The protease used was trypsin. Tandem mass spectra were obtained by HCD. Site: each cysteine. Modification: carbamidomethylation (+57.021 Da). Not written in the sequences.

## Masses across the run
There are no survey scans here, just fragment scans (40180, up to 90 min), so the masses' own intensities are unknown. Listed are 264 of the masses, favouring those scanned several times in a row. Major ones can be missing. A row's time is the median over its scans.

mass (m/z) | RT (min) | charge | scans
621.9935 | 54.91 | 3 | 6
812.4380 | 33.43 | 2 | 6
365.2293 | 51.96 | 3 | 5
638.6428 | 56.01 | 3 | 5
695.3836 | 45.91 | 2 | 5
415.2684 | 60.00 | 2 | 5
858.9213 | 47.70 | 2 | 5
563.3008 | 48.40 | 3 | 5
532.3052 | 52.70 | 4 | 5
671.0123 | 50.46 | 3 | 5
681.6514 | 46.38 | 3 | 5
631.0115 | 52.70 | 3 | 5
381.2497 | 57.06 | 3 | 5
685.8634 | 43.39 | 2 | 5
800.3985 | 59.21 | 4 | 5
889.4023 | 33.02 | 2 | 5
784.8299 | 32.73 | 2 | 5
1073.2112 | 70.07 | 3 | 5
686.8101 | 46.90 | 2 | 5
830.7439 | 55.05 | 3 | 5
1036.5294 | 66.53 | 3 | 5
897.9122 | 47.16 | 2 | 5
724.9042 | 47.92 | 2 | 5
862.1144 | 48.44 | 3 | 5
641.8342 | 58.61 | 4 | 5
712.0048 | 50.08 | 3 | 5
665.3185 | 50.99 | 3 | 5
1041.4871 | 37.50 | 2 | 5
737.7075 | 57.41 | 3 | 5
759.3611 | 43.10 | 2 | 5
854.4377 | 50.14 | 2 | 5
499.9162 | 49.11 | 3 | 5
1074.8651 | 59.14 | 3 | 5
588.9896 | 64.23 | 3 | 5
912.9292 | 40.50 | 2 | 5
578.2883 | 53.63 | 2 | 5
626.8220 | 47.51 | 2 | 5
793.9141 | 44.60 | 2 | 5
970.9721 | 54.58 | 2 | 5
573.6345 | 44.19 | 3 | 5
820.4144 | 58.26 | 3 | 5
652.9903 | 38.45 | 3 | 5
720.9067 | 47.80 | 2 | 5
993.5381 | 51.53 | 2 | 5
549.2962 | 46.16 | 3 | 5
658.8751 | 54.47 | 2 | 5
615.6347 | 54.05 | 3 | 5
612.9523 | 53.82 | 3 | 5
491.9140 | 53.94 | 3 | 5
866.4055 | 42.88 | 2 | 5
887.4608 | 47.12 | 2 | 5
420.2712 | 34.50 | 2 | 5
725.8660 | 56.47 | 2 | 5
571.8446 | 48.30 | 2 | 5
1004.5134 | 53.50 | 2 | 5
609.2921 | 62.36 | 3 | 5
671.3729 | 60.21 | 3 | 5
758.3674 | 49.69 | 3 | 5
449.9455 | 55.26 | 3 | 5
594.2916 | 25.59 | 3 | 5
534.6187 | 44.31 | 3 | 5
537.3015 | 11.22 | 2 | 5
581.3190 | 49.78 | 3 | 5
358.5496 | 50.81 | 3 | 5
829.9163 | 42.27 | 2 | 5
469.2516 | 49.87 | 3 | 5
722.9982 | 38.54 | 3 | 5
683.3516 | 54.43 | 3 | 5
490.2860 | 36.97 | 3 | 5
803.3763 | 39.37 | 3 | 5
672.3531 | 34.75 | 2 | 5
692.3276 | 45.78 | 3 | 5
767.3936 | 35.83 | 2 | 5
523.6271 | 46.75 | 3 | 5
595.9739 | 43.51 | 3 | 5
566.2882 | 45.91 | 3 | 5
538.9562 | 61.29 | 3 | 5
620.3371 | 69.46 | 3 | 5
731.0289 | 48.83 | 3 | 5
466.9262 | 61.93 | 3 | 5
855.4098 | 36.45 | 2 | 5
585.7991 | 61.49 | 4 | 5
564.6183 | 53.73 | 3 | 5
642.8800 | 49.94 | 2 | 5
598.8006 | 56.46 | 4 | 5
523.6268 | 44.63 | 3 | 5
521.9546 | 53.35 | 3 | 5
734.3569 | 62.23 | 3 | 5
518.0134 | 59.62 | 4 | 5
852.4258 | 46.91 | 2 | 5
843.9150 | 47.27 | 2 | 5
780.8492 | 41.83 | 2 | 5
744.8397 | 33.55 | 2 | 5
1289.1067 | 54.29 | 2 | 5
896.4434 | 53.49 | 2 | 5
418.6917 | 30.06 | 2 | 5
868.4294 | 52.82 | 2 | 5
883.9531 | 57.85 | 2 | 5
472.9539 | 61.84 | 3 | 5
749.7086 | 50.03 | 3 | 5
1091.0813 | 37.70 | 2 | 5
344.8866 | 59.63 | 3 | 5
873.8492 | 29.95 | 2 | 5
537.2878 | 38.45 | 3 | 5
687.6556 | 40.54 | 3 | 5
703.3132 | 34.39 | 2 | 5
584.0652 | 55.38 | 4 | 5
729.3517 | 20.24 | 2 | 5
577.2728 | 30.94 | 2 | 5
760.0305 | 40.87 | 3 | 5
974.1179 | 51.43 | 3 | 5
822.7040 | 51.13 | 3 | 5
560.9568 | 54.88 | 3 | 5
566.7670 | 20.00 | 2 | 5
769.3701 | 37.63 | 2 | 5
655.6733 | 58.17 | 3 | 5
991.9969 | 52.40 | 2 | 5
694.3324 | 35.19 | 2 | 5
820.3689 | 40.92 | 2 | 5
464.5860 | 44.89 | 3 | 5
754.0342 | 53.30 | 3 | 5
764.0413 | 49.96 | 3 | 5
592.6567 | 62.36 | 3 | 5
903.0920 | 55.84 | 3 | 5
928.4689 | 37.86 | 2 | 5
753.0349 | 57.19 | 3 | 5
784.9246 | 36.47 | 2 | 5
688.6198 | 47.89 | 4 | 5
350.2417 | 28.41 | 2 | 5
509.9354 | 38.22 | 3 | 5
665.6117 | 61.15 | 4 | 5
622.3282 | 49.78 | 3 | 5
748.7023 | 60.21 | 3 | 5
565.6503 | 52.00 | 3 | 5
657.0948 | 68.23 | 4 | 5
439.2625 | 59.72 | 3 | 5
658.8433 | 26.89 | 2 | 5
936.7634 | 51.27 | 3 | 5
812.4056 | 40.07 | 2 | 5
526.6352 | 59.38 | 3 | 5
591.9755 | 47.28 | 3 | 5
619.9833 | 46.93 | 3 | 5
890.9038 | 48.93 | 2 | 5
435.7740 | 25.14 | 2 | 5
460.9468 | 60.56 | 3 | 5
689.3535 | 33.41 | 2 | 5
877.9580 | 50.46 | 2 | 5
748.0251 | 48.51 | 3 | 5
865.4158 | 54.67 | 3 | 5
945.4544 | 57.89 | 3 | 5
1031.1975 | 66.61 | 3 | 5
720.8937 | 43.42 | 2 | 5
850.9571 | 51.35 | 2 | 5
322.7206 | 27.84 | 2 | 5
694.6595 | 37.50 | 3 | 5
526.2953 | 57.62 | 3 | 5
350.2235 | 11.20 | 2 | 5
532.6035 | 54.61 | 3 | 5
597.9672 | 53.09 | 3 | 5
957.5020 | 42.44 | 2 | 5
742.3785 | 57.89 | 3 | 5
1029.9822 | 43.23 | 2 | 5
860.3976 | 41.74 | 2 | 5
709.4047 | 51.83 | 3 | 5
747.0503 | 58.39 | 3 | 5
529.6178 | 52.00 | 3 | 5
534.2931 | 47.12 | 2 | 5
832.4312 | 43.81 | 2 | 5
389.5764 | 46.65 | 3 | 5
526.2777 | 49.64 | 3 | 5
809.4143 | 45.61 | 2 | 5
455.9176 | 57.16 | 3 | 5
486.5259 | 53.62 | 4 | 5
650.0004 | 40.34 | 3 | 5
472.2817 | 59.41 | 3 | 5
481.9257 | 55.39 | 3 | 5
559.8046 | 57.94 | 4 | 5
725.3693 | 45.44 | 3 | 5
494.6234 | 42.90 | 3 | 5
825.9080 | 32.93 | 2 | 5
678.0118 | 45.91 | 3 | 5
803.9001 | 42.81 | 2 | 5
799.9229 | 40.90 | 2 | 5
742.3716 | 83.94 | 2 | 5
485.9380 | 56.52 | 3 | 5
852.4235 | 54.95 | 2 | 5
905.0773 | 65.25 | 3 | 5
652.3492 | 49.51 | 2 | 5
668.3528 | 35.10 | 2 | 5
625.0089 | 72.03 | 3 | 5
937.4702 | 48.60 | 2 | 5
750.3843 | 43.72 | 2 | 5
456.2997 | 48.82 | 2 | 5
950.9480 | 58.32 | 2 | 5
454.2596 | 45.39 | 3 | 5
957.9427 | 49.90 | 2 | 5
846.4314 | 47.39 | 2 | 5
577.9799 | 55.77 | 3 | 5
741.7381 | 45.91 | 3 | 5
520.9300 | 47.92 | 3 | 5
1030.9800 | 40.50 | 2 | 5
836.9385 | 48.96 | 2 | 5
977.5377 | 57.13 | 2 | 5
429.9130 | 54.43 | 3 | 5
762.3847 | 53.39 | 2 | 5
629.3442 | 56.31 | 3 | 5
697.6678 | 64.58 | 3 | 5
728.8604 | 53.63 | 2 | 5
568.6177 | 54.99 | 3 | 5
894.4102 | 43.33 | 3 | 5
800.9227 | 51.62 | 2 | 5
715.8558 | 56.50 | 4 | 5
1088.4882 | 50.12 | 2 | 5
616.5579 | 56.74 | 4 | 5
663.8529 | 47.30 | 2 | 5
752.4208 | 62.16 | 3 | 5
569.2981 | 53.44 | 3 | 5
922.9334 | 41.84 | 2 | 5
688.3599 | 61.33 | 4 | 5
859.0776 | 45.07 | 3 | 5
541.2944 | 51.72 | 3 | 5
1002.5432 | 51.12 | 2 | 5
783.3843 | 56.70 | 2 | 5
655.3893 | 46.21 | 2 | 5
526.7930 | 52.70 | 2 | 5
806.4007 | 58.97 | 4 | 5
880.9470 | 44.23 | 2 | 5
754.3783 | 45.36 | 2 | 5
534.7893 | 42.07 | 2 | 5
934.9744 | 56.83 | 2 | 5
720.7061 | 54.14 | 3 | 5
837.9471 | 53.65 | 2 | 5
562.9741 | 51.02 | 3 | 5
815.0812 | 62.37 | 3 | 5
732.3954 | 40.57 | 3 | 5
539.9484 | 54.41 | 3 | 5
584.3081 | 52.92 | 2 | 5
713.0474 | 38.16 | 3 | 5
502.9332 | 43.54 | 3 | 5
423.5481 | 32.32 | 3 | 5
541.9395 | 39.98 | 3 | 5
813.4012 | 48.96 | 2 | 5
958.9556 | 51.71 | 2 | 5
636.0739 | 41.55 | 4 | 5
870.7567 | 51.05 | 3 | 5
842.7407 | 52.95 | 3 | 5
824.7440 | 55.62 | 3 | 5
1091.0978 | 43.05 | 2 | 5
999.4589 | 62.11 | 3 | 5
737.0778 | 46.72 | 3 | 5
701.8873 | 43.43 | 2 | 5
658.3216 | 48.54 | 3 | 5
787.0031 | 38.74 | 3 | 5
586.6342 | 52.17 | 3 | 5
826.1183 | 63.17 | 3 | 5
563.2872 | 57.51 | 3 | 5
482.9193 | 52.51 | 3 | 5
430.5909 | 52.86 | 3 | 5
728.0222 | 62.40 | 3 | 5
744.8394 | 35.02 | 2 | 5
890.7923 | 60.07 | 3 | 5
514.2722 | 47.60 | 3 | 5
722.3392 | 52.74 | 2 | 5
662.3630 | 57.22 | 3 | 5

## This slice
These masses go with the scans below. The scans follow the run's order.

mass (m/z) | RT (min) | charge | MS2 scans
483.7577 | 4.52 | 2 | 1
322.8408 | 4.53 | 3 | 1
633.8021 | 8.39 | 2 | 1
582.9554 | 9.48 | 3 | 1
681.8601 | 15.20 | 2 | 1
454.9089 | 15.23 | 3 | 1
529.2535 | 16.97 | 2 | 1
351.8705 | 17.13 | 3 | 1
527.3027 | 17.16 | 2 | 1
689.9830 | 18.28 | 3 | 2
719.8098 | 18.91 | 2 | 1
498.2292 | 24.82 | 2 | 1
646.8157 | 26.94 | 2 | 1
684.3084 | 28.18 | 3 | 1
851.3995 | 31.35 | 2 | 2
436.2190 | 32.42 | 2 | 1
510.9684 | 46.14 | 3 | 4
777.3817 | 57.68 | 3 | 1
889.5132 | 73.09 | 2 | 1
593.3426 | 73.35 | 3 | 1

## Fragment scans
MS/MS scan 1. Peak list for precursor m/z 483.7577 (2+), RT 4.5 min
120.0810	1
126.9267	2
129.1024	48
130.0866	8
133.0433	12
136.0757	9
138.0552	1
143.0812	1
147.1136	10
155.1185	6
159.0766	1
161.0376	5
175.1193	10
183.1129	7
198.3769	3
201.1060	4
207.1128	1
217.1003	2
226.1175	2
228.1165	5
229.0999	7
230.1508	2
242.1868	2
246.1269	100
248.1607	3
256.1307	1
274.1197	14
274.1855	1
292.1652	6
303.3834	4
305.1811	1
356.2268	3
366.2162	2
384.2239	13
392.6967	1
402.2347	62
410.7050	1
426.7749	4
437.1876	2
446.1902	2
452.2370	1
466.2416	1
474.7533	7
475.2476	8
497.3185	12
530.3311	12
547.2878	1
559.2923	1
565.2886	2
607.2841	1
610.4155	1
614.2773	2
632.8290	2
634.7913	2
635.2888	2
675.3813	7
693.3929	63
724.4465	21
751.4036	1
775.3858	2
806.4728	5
Putative peptide: CIYKPGTK, 0.99
Peak assignments: 147.1136 = y1 +K, 248.1607 = y2 +T, 305.1811 = y3 +G, 402.2347 = y4 +P, 530.3311 = y5 +K, 693.3929 = y6 +Y, 806.4728 = y7 +I, 274.1197 = b2 +CI, 437.1876 = b3 +Y, 565.2886 = b4 +K, 410.7050 = b7^2 +PGT, 129.1024 = y1-H2O, 130.0866 = y1-NH3, 230.1508 = y2-H2O, 384.2239 = y4-H2O, 675.3813 = y6-H2O, 133.0433 = a1, 246.1269 = a2, 474.7533 = precursor-H2O^2, 475.2476 = precursor-NH3^2, 159.0766 = int. GT, 256.1307 = int. PGT, 292.1652 = int. YK, 136.0757 = immonium Y

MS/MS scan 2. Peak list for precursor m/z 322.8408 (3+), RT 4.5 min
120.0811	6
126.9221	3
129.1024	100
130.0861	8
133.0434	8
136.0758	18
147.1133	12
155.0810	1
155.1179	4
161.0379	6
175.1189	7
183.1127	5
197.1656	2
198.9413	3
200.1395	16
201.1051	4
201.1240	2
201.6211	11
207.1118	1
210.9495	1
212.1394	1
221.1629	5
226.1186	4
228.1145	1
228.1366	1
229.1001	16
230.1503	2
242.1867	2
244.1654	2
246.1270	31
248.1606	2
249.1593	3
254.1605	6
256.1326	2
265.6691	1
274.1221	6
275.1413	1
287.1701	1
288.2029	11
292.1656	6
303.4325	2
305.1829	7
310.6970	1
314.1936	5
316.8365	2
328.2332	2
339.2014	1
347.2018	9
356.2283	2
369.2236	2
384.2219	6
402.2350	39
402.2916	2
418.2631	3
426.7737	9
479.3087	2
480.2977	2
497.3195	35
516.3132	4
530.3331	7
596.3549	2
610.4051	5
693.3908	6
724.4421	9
Same neutral mass as scan 1, at another charge and at about the same time. Recurring here: that scan's b2, y1, y2, y3, y4, y5 and y6.
Putative peptide: CIYKPGTK, 0.99
Peak assignments: 147.1133 = y1 +K, 248.1606 = y2 +T, 305.1829 = y3 +G, 402.2350 = y4 +P, 201.6211 = y4^2, 530.3331 = y5 +K, 265.6691 = y5^2, 693.3908 = y6 +Y, 347.2018 = y6^2, 274.1221 = b2 +CI, 129.1024 = y1-H2O, 130.0861 = y1-NH3, 230.1503 = y2-H2O, 287.1701 = y3-H2O, 384.2219 = y4-H2O, 133.0434 = a1, 246.1270 = a2, 316.8365 = precursor-H2O^3, 136.0758 = immonium Y

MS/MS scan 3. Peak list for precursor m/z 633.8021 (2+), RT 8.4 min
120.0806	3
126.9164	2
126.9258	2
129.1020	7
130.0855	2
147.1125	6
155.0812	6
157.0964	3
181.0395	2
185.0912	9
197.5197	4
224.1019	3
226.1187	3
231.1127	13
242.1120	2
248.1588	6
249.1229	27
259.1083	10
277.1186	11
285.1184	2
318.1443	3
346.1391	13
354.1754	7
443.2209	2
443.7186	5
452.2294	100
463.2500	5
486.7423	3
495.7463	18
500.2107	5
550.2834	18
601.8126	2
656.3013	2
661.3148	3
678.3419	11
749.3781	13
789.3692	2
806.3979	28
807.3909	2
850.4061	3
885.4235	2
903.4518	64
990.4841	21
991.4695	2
Putative peptide: EFSPGAQSSQTK, 0.99
Peak assignments: 147.1125 = y1 +K, 248.1588 = y2 +T, 463.2500 = y4 +SQ, 550.2834 = y5 +S, 678.3419 = y6 +Q, 749.3781 = y7 +A, 806.3979 = y8 +G, 903.4518 = y9 +P, 452.2294 = y9^2, 990.4841 = y10 +S, 495.7463 = y10^2, 277.1186 = b2 +EF, 129.1020 = y1-H2O, 130.0855 = y1-NH3, 661.3148 = y6-NH3, 789.3692 = y8-NH3, 443.2209 = y9-H2O^2, 443.7186 = y9-NH3^2, 486.7423 = y10-H2O^2, 259.1083 = b2-H2O, 346.1391 = b3-H2O, 500.2107 = b5-H2O, 249.1229 = a2, 155.0812 = int. PG, 157.0964 = int. SP-CO, 185.0912 = int. SP, 224.1019 = int. SPG-H2O, 226.1187 = int. PGA, 242.1120 = int. SPG, 354.1754 = int. PGAQ, 120.0806 = immonium F

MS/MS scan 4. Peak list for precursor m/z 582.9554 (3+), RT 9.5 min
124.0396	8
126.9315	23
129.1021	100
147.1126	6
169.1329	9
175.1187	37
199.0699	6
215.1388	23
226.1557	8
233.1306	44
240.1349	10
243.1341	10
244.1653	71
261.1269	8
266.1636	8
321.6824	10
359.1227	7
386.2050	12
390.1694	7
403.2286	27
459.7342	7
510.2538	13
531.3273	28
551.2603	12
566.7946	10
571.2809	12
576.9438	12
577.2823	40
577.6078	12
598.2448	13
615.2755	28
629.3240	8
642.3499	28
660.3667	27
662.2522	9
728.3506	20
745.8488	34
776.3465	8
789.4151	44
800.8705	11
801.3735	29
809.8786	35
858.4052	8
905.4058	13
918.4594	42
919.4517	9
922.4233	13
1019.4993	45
Putative peptide: KQDENLTEEEKLDR, 0.99
Peak assignments: 175.1187 = y1 +R, 403.2286 = y3 +LD, 531.3273 = y4 +K, 266.1636 = y4^2, 660.3667 = y5 +E, 789.4151 = y6 +E, 918.4594 = y7 +E, 459.7342 = y7^2, 1019.4993 = y8 +T, 510.2538 = y8^2, 566.7946 = y9^2 +L, 745.8488 = y12^2 +DEN, 809.8786 = y13^2 +Q, 615.2755 = b5, 728.3506 = b6 +L, 386.2050 = y3-NH3, 642.3499 = y5-H2O, 321.6824 = y5-H2O^2, 800.8705 = y13-H2O^2, 801.3735 = y13-NH3^2, 240.1349 = b2-NH3, 598.2448 = b5-NH3, 576.9438 = precursor-H2O^3, 577.2823 = precursor-NH3^3, 215.1388 = int. LT

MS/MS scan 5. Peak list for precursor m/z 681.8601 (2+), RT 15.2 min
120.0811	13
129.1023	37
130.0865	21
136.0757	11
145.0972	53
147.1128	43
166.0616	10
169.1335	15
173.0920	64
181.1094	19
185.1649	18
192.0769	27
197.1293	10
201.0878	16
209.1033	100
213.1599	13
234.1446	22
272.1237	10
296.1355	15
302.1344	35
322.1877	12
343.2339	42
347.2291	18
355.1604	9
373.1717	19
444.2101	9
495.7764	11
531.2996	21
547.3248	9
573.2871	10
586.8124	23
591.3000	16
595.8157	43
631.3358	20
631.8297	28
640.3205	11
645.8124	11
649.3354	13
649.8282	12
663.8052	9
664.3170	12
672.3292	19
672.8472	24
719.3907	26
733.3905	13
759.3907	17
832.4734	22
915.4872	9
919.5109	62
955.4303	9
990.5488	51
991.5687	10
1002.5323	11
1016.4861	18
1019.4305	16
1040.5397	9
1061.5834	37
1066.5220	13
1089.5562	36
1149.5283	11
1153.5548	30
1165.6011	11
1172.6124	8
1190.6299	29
Putative peptide: TAEAASLKEDLSK, 0.99
Peak assignments: 147.1128 = y1 +K, 234.1446 = y2 +S, 347.2291 = y3 +L, 591.3000 = y5 +ED, 719.3907 = y6 +K, 832.4734 = y7 +L, 919.5109 = y8 +S, 990.5488 = y9 +A, 495.7764 = y9^2, 1061.5834 = y10 +A, 531.2996 = y10^2, 1190.6299 = y11 +E, 595.8157 = y11^2, 631.3358 = y12^2 +A, 173.0920 = b2 +TA, 302.1344 = b3 +E, 373.1717 = b4 +A, 444.2101 = b5 +A, 1016.4861 = b10, 129.1023 = y1-H2O, 130.0865 = y1-NH3, 573.2871 = y5-H2O, 1172.6124 = y11-H2O, 586.8124 = y11-H2O^2, 355.1604 = b4-H2O, 145.0972 = a2, 672.8472 = precursor-H2O^2, 201.0878 = int. AE, 272.1237 = int. AEA
Apparently also in the isolation window: AHSSM(+15.99)VGEGFPVK, charge 2, m/z 681.33; its peaks: 209.1033 = b2, 296.1355 = b3, 343.2339 = y3, 547.3248 = y5, 733.3905 = y7, 1019.4305 = b10, 1066.5220 = y10, 1153.5548 = y11

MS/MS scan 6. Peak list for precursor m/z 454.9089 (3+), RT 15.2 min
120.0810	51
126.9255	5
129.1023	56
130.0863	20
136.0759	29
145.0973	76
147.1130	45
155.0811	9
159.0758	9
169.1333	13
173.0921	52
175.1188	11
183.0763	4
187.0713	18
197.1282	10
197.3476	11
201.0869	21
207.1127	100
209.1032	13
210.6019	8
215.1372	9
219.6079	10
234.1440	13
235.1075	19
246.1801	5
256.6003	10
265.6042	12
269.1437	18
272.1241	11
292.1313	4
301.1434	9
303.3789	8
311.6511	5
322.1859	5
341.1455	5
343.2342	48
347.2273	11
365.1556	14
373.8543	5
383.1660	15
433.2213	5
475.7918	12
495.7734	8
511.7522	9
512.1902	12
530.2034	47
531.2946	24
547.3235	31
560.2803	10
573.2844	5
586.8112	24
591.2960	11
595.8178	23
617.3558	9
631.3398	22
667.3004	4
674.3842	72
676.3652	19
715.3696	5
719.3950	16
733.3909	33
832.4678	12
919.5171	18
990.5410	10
The same neutral mass as scan 5, in a different charge state and at about the same time. Recurring here: that scan's y6, y7, y8, y9, y9^2, y10^2, y11^2 and y12^2.
Putative peptide: TAEAASLKEDLSK, 0.99
Peak assignments: 147.1130 = y1 +K, 234.1440 = y2 +S, 347.2273 = y3 +L, 591.2960 = y5 +ED, 719.3950 = y6 +K, 832.4678 = y7 +L, 919.5171 = y8 +S, 990.5410 = y9 +A, 495.7734 = y9^2, 531.2946 = y10^2 +A, 595.8178 = y11^2 +E, 631.3398 = y12^2 +A, 173.0921 = b2 +TA, 129.1023 = y1-H2O, 130.0863 = y1-NH3, 573.2844 = y5-H2O, 586.8112 = y11-H2O^2, 155.0811 = b2-H2O, 145.0973 = a2, 272.1241 = int. AEA
Apparently also in the isolation window: AHSSM(+15.99)VGEGFPVK, charge 3, m/z 454.55; its peaks: 209.1032 = b2, 246.1801 = y2, 343.2342 = y3, 383.1660 = b4, 530.2034 = b5, 547.3235 = y5, 676.3652 = y6, 733.3909 = y7

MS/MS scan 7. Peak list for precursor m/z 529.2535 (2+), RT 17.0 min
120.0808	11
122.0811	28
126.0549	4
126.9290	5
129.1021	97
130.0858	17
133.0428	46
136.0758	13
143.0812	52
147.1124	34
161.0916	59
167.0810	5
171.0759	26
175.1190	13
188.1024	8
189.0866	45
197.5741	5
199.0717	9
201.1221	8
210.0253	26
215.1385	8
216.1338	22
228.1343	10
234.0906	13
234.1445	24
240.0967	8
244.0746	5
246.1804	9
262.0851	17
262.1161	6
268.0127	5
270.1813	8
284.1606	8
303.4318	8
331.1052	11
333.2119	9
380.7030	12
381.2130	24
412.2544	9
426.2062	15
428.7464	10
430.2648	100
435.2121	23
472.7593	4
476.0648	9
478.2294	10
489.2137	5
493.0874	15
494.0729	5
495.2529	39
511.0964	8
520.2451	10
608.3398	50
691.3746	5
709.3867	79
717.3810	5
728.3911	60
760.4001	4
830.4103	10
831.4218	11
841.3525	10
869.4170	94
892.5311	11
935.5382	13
Putative peptide: STCTINFSK, 0.99
Peak assignments: 147.1124 = y1 +K, 234.1445 = y2 +S, 381.2130 = y3 +F, 495.2529 = y4 +N, 608.3398 = y5 +I, 709.3867 = y6 +T, 869.4170 = y7 +C, 435.2121 = y7^2, 189.0866 = b2 +ST, 129.1021 = y1-H2O, 130.0858 = y1-NH3, 216.1338 = y2-H2O, 478.2294 = y4-NH3, 691.3746 = y6-H2O, 426.2062 = y7-H2O^2, 171.0759 = b2-H2O, 331.1052 = b3-H2O, 161.0916 = a2, 520.2451 = precursor-H2O^2, 215.1385 = int. TI, 228.1343 = int. IN, 234.0906 = int. TC-CO, 244.0746 = int. TC-H2O, 262.0851 = int. TC, 262.1161 = int. NF, 489.2137 = int. CTIN, 120.0808 = immonium F, 133.0428 = immonium C(cam)

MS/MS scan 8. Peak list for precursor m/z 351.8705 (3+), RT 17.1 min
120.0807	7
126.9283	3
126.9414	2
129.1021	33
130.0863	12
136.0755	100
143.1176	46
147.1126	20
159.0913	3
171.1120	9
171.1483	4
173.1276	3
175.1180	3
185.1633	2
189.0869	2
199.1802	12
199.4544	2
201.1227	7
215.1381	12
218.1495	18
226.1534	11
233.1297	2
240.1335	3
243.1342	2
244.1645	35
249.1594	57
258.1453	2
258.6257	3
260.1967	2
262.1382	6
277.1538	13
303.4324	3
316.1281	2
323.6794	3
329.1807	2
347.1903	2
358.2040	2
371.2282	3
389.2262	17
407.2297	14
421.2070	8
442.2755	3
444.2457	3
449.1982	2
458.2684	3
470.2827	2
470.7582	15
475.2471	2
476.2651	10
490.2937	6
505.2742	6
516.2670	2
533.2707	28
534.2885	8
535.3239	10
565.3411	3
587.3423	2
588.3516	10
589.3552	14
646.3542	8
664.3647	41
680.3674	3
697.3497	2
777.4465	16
Putative peptide: LYLEKYPK, 0.99
Peak assignments: 147.1126 = y1 +K, 244.1645 = y2 +P, 407.2297 = y3 +Y, 535.3239 = y4 +K, 664.3647 = y5 +E, 777.4465 = y6 +L, 389.2262 = y6^2, 470.7582 = y7^2 +Y, 277.1538 = b2 +LY, 129.1021 = y1-H2O, 130.0863 = y1-NH3, 226.1534 = y2-H2O, 646.3542 = y5-H2O, 323.6794 = y5-H2O^2, 249.1594 = a2, 215.1381 = int. LE-CO, 240.1335 = int. EK-H2O, 243.1342 = int. LE, 258.1453 = int. EK, 371.2282 = int. LEK, 421.2070 = int. EKY, 534.2885 = int. YLEK, 136.0755 = immonium Y

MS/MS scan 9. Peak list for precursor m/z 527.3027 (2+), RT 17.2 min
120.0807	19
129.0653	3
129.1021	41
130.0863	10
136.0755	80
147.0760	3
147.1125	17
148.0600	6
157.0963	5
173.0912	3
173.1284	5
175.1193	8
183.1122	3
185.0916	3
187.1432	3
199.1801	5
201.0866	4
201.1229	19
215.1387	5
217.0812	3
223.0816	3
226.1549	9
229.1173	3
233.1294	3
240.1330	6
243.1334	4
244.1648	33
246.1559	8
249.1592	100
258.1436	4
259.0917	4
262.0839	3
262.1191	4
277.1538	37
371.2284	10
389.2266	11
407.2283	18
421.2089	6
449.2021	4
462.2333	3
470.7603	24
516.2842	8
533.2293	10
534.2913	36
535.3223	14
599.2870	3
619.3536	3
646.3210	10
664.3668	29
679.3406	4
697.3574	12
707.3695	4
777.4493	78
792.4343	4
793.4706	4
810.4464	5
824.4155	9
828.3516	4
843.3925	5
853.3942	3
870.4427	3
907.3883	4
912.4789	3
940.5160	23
Same neutral mass as scan 8, in a different charge state and at about the same time. Shared peaks include scan 8's y1, y2, y3, y4, y5, y6, y6^2 and y7^2.
Putative peptide: LYLEKYPK, 0.99
Peak assignments: 147.1125 = y1 +K, 244.1648 = y2 +P, 407.2283 = y3 +Y, 535.3223 = y4 +K, 664.3668 = y5 +E, 777.4493 = y6 +L, 389.2266 = y6^2, 940.5160 = y7 +Y, 470.7603 = y7^2, 277.1538 = b2 +LY, 810.4464 = b6, 129.1021 = y1-H2O, 130.0863 = y1-NH3, 226.1549 = y2-H2O, 792.4343 = b6-H2O, 249.1592 = a2, 215.1387 = int. LE-CO, 240.1330 = int. EK-H2O, 243.1334 = int. LE, 258.1436 = int. EK, 371.2284 = int. LEK, 421.2089 = int. EKY, 534.2913 = int. YLEK, 136.0755 = immonium Y

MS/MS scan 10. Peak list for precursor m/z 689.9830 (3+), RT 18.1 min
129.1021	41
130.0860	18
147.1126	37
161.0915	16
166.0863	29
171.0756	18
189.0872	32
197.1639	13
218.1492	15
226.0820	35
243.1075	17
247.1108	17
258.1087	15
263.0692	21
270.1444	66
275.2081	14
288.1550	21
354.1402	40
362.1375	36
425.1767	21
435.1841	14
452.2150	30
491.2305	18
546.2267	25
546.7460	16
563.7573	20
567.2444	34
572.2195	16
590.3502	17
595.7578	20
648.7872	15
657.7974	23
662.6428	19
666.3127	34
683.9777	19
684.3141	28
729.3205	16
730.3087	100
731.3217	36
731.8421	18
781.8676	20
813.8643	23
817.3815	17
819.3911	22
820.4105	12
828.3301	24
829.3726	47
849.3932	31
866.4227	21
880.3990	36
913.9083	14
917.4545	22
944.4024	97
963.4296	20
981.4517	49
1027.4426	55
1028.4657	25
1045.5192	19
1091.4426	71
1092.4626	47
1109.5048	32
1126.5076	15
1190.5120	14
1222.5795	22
Putative peptide: QNQAM(+15.99)QELQDEM(+15.99)DSLKK, 0.99
Peak assignments: 147.1126 = y1 +K, 275.2081 = y2 +K, 590.3502 = y5 +DSL, 866.4227 = y7 +EM(+15.99), 981.4517 = y8 +D, 491.2305 = y8^2, 1109.5048 = y9 +Q, 1222.5795 = y10 +L, 813.8643 = y13^2 +M(+15.99)QE, 849.3932 = y14^2 +A, 243.1075 = b2 +QN, 129.1021 = y1-H2O, 130.0860 = y1-NH3, 917.4545 = y8-CH4SO, 963.4296 = y8-H2O, 546.7460 = y9-NH3^2, 731.8421 = y12-NH3^2, 781.8676 = y13-CH4SO^2, 817.3815 = y14-CH4SO^2, 226.0820 = b2-NH3, 354.1402 = b3-NH3, 425.1767 = b4-NH3, 572.2195 = b5-NH3, 828.3301 = b7-H2O, 683.9777 = precursor-H2O^3, 684.3141 = precursor-NH3^3

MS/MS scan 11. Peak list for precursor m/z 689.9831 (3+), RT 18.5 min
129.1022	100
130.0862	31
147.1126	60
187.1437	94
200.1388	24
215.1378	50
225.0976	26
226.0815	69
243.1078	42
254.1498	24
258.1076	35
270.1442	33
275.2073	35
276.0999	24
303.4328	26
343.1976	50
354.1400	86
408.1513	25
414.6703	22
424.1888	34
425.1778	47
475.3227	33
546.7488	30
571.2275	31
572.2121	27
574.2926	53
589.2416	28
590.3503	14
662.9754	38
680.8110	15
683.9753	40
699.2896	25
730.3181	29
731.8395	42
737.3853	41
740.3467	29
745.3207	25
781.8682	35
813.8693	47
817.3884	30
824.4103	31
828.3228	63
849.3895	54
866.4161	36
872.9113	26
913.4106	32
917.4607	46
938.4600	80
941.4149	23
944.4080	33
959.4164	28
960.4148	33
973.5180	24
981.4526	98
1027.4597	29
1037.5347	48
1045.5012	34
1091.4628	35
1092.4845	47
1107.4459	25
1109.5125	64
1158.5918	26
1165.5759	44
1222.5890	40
The same precursor as scan 10 and at about the same time. Shared peaks include scan 10's y1, y2, y5, y8, y9, y10, y13^2 and y14^2.
Putative peptide: QNQAM(+15.99)QELQDEM(+15.99)DSLKK, 0.99
Peak assignments: 147.1126 = y1 +K, 275.2073 = y2 +K, 475.3227 = y4 +SL, 590.3503 = y5 +D, 737.3853 = y6 +M(+15.99), 981.4526 = y8 +DE, 1109.5125 = y9 +Q, 1222.5890 = y10 +L, 740.3467 = y12^2 +QE, 813.8693 = y13^2 +M(+15.99), 849.3895 = y14^2 +A, 913.4106 = y15^2 +Q, 243.1078 = b2 +QN, 589.2416 = b5 +QAM(+15.99), 959.4164 = b8 +QEL, 129.1022 = y1-H2O, 130.0862 = y1-NH3, 917.4607 = y8-CH4SO, 1092.4845 = y9-NH3, 546.7488 = y9-NH3^2, 1158.5918 = y10-CH4SO, 731.8395 = y12-NH3^2, 781.8682 = y13-CH4SO^2, 817.3884 = y14-CH4SO^2, 225.0976 = b2-H2O, 226.0815 = b2-NH3, 354.1400 = b3-NH3, 424.1888 = b4-H2O, 425.1778 = b4-NH3, 571.2275 = b5-H2O, 572.2121 = b5-NH3, 699.2896 = b6-H2O, 828.3228 = b7-H2O, 941.4149 = b8-H2O, 683.9753 = precursor-H2O^3, 258.1076 = int. QE, 276.0999 = int. M(+15.99)Q, 960.4148 = b8 iso1

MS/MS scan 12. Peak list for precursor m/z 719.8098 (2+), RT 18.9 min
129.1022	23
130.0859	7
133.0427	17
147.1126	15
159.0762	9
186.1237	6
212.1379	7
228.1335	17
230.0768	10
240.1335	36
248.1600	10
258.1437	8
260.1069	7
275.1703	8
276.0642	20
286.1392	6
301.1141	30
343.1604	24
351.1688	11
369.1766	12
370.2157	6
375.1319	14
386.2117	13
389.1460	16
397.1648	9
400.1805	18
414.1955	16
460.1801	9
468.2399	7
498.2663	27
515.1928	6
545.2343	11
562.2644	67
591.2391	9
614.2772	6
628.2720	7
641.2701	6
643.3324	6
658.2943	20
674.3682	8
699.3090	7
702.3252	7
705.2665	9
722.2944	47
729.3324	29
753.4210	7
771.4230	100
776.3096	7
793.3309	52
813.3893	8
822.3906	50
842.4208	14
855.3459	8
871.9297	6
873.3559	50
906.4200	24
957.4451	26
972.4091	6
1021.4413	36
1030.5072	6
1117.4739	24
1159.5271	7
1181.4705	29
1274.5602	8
Putative peptide: GTVCDLACPNGM(+15.99)K, 0.99
Peak assignments: 147.1126 = y1 +K, 351.1688 = y3 +GM(+15.99), 562.2644 = y5 +PN, 722.2944 = y6 +C, 793.3309 = y7 +A, 397.1648 = y7^2, 906.4200 = y8 +L, 1021.4413 = y9 +D, 1181.4705 = y10 +C, 591.2391 = y10^2, 159.0762 = b2 +GT, 258.1437 = b3 +V, 129.1022 = y1-H2O, 130.0859 = y1-NH3, 498.2663 = y5-CH4SO, 545.2343 = y5-NH3, 658.2943 = y6-CH4SO, 705.2665 = y6-NH3, 729.3324 = y7-CH4SO, 776.3096 = y7-NH3, 842.4208 = y8-CH4SO, 957.4451 = y9-CH4SO, 1117.4739 = y10-CH4SO, 240.1335 = b3-H2O, 515.1928 = b5-H2O, 628.2720 = b6-H2O, 699.3090 = b7-H2O, 375.1319 = int. VCD, 389.1460 = int. CDL, 133.0427 = immonium C(cam)

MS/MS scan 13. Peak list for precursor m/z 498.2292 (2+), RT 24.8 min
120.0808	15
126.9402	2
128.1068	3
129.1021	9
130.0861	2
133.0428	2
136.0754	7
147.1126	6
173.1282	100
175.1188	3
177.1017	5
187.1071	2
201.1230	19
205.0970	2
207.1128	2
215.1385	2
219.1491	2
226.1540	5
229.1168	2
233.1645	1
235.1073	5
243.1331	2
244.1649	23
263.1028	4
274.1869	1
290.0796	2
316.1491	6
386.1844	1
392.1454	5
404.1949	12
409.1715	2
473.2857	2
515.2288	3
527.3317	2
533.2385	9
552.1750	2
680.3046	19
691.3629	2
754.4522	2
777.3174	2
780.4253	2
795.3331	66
Putative peptide: SLDFECPK, 0.99
Peak assignments: 147.1126 = y1 +K, 244.1649 = y2 +P, 404.1949 = y3 +C, 533.2385 = y4 +E, 680.3046 = y5 +F, 795.3331 = y6 +D, 201.1230 = b2 +SL, 316.1491 = b3 +D, 129.1021 = y1-H2O, 130.0861 = y1-NH3, 226.1540 = y2-H2O, 386.1844 = y3-H2O, 515.2288 = y4-H2O, 777.3174 = y6-H2O, 173.1282 = a2, 229.1168 = int. LD, 235.1073 = int. DF-CO, 263.1028 = int. DF, 290.0796 = int. EC, 392.1454 = int. DFE, 552.1750 = int. DFEC, 120.0808 = immonium F, 133.0428 = immonium C(cam)

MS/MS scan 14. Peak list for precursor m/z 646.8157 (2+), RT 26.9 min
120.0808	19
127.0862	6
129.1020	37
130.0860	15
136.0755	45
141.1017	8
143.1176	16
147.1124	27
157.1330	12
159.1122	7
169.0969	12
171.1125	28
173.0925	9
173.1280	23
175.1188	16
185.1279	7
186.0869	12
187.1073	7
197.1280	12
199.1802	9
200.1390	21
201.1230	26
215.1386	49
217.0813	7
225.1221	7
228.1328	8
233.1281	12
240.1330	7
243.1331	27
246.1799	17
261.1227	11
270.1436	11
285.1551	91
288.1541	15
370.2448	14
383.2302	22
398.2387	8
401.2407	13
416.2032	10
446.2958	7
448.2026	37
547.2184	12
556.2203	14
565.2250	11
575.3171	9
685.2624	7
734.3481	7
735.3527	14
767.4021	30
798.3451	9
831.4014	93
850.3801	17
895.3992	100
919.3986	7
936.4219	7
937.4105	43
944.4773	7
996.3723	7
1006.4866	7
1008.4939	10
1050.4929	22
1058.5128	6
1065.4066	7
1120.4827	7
Putative peptide: VANLPLM(+15.99)DM(+15.99)TR, 0.90
Peak assignments: 175.1188 = y1 +R, 685.2624 = y5, 798.3451 = y6 +L, 895.3992 = y7 +P, 448.2026 = y7^2, 171.1125 = b2 +VA, 285.1551 = b3 +N, 398.2387 = b4 +L, 734.3481 = y6-CH4SO, 831.4014 = y7-CH4SO, 416.2032 = y7-CH4SO^2, 143.1176 = a2, 370.2448 = a4

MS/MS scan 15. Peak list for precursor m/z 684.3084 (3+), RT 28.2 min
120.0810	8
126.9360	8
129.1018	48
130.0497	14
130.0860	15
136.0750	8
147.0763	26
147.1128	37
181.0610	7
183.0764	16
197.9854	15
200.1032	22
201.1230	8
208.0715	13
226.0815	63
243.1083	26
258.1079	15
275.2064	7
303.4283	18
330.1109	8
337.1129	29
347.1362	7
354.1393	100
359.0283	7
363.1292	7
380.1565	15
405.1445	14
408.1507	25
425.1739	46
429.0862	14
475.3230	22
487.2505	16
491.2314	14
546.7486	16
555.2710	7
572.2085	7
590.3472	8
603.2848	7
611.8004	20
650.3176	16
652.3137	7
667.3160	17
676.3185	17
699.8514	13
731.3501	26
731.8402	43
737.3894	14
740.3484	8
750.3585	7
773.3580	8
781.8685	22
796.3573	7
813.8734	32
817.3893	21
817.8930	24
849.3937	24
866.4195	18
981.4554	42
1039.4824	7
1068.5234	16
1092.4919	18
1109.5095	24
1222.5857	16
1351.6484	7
Relative to scan 10, this peptide measures about 17.02 Da lighter. The peaks in common include scan 10's y5, y7, y8, y8^2, y9, y10, y13^2 and y14^2. Moved by the same mass: that scan's b2 to 226.0815.
Putative peptide: (-17.03)-QNQAM(+15.99)QELQDEM(+15.99)DSLKK, 0.99
Peak assignments: 147.1128 = y1 +K, 275.2064 = y2 +K, 475.3230 = y4 +SL, 590.3472 = y5 +D, 737.3894 = y6 +M(+15.99), 866.4195 = y7 +E, 981.4554 = y8 +D, 491.2314 = y8^2, 1109.5095 = y9 +Q, 555.2710 = y9^2, 1222.5857 = y10 +L, 611.8004 = y10^2, 1351.6484 = y11 +E, 676.3185 = y11^2, 740.3484 = y12^2 +Q, 813.8734 = y13^2 +M(+15.99), 849.3937 = y14^2 +A, 226.0815 = b2 +(-17.03)-QN, 354.1393 = b3 +Q, 425.1739 = b4 +A, 572.2085 = b5 +M(+15.99), 129.1018 = y1-H2O, 130.0860 = y1-NH3, 1092.4919 = y9-NH3, 546.7486 = y9-NH3^2, 603.2848 = y10-NH3^2, 667.3160 = y11-H2O^2, 731.3501 = y12-H2O^2, 731.8402 = y12-NH3^2, 781.8685 = y13-CH4SO^2, 817.3893 = y14-CH4SO^2, 208.0715 = b2-H2O, 337.1129 = b3-NH3, 408.1507 = b4-NH3, 200.1032 = int. QA, 201.1230 = int. SL, 243.1083 = int. NQ, 258.1079 = int. QE, 347.1362 = int. QAM(+15.99), 405.1445 = int. M(+15.99)QE, 817.8930 = y14-CH4SO^2 iso1

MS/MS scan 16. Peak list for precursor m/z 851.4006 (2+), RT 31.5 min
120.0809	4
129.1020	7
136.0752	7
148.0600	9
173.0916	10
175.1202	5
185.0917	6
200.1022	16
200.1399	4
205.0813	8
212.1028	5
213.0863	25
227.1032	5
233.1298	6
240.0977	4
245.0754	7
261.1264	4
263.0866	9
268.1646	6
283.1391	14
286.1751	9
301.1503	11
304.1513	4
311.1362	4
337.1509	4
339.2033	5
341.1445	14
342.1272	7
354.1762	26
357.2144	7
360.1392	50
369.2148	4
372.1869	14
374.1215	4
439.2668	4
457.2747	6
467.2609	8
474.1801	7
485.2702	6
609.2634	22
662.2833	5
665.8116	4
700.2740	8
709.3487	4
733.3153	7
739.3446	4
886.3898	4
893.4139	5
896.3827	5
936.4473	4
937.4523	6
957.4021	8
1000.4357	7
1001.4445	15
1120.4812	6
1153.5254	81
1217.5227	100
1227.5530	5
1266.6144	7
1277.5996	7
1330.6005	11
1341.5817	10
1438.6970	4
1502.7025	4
Putative peptide: AQTALPYAM(+15.99)NSEFSR, 0.99
Peak assignments: 175.1202 = y1 +R, 739.3446 = y6, 886.3898 = y7 +M(+15.99), 957.4021 = y8 +A, 1120.4812 = y9 +Y, 1217.5227 = y10 +P, 609.2634 = y10^2, 1330.6005 = y11 +L, 665.8116 = y11^2, 1502.7025 = y13 +TA, 200.1022 = b2 +AQ, 301.1503 = b3 +T, 372.1869 = b4 +A, 485.2702 = b5 +L, 893.4139 = y8-CH4SO, 1153.5254 = y10-CH4SO, 1266.6144 = y11-CH4SO, 1438.6970 = y13-CH4SO, 283.1391 = b3-H2O, 354.1762 = b4-H2O, 467.2609 = b5-H2O, 457.2747 = a5, 268.1646 = int. TAL-H2O, 286.1751 = int. TAL, 120.0809 = immonium F, 136.0752 = immonium Y

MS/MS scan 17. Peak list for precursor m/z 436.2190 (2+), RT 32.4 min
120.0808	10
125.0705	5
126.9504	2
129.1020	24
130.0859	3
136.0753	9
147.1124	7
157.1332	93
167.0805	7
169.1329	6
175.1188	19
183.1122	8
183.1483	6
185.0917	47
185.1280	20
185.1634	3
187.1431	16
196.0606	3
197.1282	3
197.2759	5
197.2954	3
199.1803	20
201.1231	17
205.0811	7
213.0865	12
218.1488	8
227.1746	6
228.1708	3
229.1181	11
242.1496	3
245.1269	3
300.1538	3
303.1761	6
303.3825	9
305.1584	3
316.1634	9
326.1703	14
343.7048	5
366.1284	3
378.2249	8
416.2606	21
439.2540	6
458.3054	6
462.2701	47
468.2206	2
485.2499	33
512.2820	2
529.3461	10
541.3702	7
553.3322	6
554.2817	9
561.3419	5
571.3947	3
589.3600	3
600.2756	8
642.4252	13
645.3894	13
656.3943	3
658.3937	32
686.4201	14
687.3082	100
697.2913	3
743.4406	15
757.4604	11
Putative peptide: AISDYFR, 0.90
Peak assignments: 175.1188 = y1 +R, 485.2499 = y3 +YF, 600.2756 = y4 +D, 687.3082 = y5 +S, 185.1280 = b2 +AI, 305.1584 = y2-NH3, 468.2206 = y3-NH3, 157.1332 = a2, 366.1284 = int. SDY, 120.0808 = immonium F, 136.0753 = immonium Y

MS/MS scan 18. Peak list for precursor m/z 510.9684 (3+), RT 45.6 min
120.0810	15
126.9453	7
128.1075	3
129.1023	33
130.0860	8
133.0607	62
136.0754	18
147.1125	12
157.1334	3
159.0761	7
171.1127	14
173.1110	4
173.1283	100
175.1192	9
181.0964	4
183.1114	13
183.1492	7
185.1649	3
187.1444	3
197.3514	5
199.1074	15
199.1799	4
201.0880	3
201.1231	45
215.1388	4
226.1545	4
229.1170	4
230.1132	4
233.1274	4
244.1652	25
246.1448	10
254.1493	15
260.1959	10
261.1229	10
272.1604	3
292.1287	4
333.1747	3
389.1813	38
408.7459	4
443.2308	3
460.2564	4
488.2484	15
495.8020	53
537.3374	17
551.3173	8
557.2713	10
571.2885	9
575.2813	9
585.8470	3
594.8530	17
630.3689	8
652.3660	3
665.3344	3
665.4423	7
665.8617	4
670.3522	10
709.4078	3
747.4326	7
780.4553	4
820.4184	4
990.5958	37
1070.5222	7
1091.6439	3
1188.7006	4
Putative peptide: LSAAPTPLDKPPVPK, 0.99
Peak assignments: 147.1125 = y1 +K, 244.1652 = y2 +P, 537.3374 = y5 +PPV, 780.4553 = y7 +DK, 990.5958 = y9 +PL, 495.8020 = y9^2, 1091.6439 = y10 +T, 1188.7006 = y11 +P, 594.8530 = y11^2, 630.3689 = y12^2 +A, 709.4078 = y14^2 +SA, 201.1231 = b2 +LS, 272.1604 = b3 +A, 129.1023 = y1-H2O, 130.0860 = y1-NH3, 226.1545 = y2-H2O, 585.8470 = y11-H2O^2, 183.1114 = b2-H2O, 254.1493 = b3-H2O, 173.1283 = a2, 159.0761 = int. SA, 171.1127 = int. PT-CO, 181.0964 = int. PT-H2O, 199.1074 = int. PT, 229.1170 = int. LD, 230.1132 = int. SAA, 551.3173 = int. PLDKP, 652.3660 = int. PTPLDK

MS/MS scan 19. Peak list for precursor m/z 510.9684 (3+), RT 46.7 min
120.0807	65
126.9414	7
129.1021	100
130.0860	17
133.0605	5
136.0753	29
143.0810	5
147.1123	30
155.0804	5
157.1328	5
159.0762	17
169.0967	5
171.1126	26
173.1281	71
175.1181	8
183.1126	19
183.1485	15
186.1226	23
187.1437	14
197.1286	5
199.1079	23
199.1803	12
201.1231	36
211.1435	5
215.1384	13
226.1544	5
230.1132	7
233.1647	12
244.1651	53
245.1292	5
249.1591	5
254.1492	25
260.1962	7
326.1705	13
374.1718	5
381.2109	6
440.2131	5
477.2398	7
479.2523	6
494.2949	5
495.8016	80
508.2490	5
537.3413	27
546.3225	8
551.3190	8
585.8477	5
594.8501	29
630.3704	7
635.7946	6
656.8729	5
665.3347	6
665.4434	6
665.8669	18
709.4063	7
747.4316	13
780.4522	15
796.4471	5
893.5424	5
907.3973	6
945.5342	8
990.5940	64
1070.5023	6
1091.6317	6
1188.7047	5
The same precursor as scan 18. Shared peaks include scan 18's y7, y9, y9^2, y10, y11, y11^2, y12^2 and y14^2.
Putative peptide: LSAAPTPLDKPPVPK, 0.99
Peak assignments: 147.1123 = y1 +K, 244.1651 = y2 +P, 537.3413 = y5 +PPV, 665.4434 = y6 +K, 780.4522 = y7 +D, 893.5424 = y8 +L, 990.5940 = y9 +P, 495.8016 = y9^2, 1091.6317 = y10 +T, 546.3225 = y10^2, 1188.7047 = y11 +P, 594.8501 = y11^2, 630.3704 = y12^2 +A, 709.4063 = y14^2 +SA, 201.1231 = b2 +LS, 129.1021 = y1-H2O, 130.0860 = y1-NH3, 226.1544 = y2-H2O, 585.8477 = y11-H2O^2, 656.8729 = y13-H2O^2, 183.1126 = b2-H2O, 254.1492 = b3-H2O, 173.1281 = a2, 143.0810 = int. AA, 159.0762 = int. SA, 169.0967 = int. AP, 171.1126 = int. PT-CO, 183.1485 = int. PL-CO, 197.1286 = int. PV, 199.1079 = int. PT, 211.1435 = int. PL, 230.1132 = int. SAA, 326.1705 = int. PLD, 551.3190 = int. PLDKP

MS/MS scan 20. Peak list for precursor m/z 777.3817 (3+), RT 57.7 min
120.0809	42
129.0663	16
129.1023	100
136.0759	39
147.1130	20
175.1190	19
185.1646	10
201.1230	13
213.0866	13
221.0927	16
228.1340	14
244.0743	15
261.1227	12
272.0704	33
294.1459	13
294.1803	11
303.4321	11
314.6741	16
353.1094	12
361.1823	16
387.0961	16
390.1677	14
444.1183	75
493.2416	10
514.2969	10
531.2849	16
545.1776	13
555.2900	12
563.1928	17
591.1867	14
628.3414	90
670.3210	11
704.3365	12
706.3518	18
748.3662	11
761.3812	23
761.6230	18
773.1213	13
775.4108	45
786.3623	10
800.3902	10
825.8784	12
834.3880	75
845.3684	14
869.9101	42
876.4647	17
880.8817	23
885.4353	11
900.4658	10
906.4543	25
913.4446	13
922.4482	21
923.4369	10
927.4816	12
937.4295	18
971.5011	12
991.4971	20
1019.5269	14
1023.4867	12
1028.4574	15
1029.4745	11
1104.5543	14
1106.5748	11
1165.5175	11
Putative peptide: KDLYAN(+0.98)TVLSGGSTM(+15.99)FPGIADR, 0.95
Peak assignments: 175.1190 = y1 +R, 361.1823 = y3 +AD, 531.2849 = y5 +GI, 628.3414 = y6 +P, 314.6741 = y6^2, 775.4108 = y7 +F, 922.4482 = y8 +M(+15.99), 1023.4867 = y9 +T, 906.4543 = b8, 1019.5269 = b9 +L, 1106.5748 = b10 +S, 704.3365 = y14-NH3^2, 120.0809 = immonium F, 136.0759 = immonium Y

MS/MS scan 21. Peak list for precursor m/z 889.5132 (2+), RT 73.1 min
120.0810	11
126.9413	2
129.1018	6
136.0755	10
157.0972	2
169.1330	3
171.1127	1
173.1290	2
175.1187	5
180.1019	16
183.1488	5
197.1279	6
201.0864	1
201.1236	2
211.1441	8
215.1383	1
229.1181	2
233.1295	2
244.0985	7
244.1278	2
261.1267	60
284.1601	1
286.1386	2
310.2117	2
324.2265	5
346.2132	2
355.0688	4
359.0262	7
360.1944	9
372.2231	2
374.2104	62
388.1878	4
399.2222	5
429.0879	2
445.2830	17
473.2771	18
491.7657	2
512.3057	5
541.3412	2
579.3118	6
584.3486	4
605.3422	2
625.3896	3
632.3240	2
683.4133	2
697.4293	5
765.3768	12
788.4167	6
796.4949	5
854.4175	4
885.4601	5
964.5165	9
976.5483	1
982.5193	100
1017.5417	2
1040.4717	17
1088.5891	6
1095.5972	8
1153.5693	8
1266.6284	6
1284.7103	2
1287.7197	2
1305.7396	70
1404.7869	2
Putative peptide: LM(+15.99)IVPLIPPGVIDADAK, 0.99
Peak assignments: 632.3240 = y6, 788.4167 = y8 +GV, 885.4601 = y9 +P, 982.5193 = y10 +P, 491.7657 = y10^2, 1095.5972 = y11 +I, 1305.7396 = y13 +PL, 1404.7869 = y14 +V, 261.1267 = b2 +LM(+15.99), 374.2104 = b3 +I, 473.2771 = b4 +V, 683.4133 = b6 +PL, 796.4949 = b7 +I, 129.1018 = y1-H2O, 201.1236 = y2-NH3, 964.5165 = y10-H2O, 1287.7197 = y13-H2O, 197.1279 = b2-CH4SO, 310.2117 = b3-CH4SO, 233.1295 = a2, 346.2132 = a3, 445.2830 = a4, 157.0972 = int. GV, 183.1488 = int. PL-CO, 211.1441 = int. PL, 229.1181 = int. ID, 324.2265 = int. PLI, 360.1944 = int. M(+15.99)IV, 399.2222 = int. VIDA, 579.3118 = int. PPGVID

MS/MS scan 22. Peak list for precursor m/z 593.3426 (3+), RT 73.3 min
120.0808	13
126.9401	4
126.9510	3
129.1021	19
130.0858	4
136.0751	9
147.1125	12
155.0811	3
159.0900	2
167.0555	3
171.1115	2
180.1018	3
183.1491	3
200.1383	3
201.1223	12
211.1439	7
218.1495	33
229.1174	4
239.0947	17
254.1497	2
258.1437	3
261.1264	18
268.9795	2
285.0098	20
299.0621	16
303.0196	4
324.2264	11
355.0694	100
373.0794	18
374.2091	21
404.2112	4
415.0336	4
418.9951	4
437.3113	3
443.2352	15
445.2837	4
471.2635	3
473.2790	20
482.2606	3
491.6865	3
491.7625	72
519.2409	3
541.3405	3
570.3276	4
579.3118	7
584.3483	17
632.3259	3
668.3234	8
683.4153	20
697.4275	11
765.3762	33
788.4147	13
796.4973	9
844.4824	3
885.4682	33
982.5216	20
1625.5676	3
The same neutral mass as scan 21, at another charge and at about the same time. Recurring here: scan 21's b4, b6, b7, y6, y8, y9, y10 and y10^2.
Putative peptide: LM(+15.99)IVPLIPPGVIDADAK, 0.99
Peak assignments: 147.1125 = y1 +K, 218.1495 = y2 +A, 404.2112 = y4 +AD, 519.2409 = y5 +D, 632.3259 = y6 +I, 788.4147 = y8 +GV, 885.4682 = y9 +P, 443.2352 = y9^2, 982.5216 = y10 +P, 491.7625 = y10^2, 261.1264 = b2 +LM(+15.99), 374.2091 = b3 +I, 473.2790 = b4 +V, 570.3276 = b5 +P, 683.4153 = b6 +L, 796.4973 = b7 +I, 129.1021 = y1-H2O, 130.0858 = y1-NH3, 200.1383 = y2-H2O, 201.1223 = y2-NH3, 445.2837 = a4, 155.0811 = int. PG, 183.1491 = int. PL-CO, 211.1439 = int. PL, 229.1174 = int. ID, 254.1497 = int. PGV, 324.2264 = int. PLI, 482.2606 = int. PGVID, 579.3118 = int. PPGVID

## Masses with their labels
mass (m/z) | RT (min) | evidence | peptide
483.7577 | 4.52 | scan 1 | CIYKPGTK
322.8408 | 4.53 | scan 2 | CIYKPGTK
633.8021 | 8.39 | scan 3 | EFSPGAQSSQTK
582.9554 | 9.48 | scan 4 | KQDENLTEEEKLDR
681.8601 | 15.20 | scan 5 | TAEAASLKEDLSK
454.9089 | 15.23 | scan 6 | TAEAASLKEDLSK
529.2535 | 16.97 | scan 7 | STCTINFSK
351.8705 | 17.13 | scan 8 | LYLEKYPK
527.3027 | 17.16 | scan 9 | LYLEKYPK
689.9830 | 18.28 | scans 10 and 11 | QNQAM(+15.99)QELQDEM(+15.99)DSLKK
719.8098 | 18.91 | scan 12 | GTVCDLACPNGM(+15.99)K
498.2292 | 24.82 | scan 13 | SLDFECPK
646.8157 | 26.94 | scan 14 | VANLPLM(+15.99)DM(+15.99)TR
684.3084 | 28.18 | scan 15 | (-17.03)-QNQAM(+15.99)QELQDEM(+15.99)DSLKK
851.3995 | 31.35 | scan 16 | AQTALPYAM(+15.99)NSEFSR
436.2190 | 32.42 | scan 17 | AISDYFR
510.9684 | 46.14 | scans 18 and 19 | LSAAPTPLDKPPVPK
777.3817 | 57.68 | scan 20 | KDLYAN(+0.98)TVLSGGSTM(+15.99)FPGIADR
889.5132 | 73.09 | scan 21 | LM(+15.99)IVPLIPPGVIDADAK
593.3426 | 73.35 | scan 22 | LM(+15.99)IVPLIPPGVIDADAK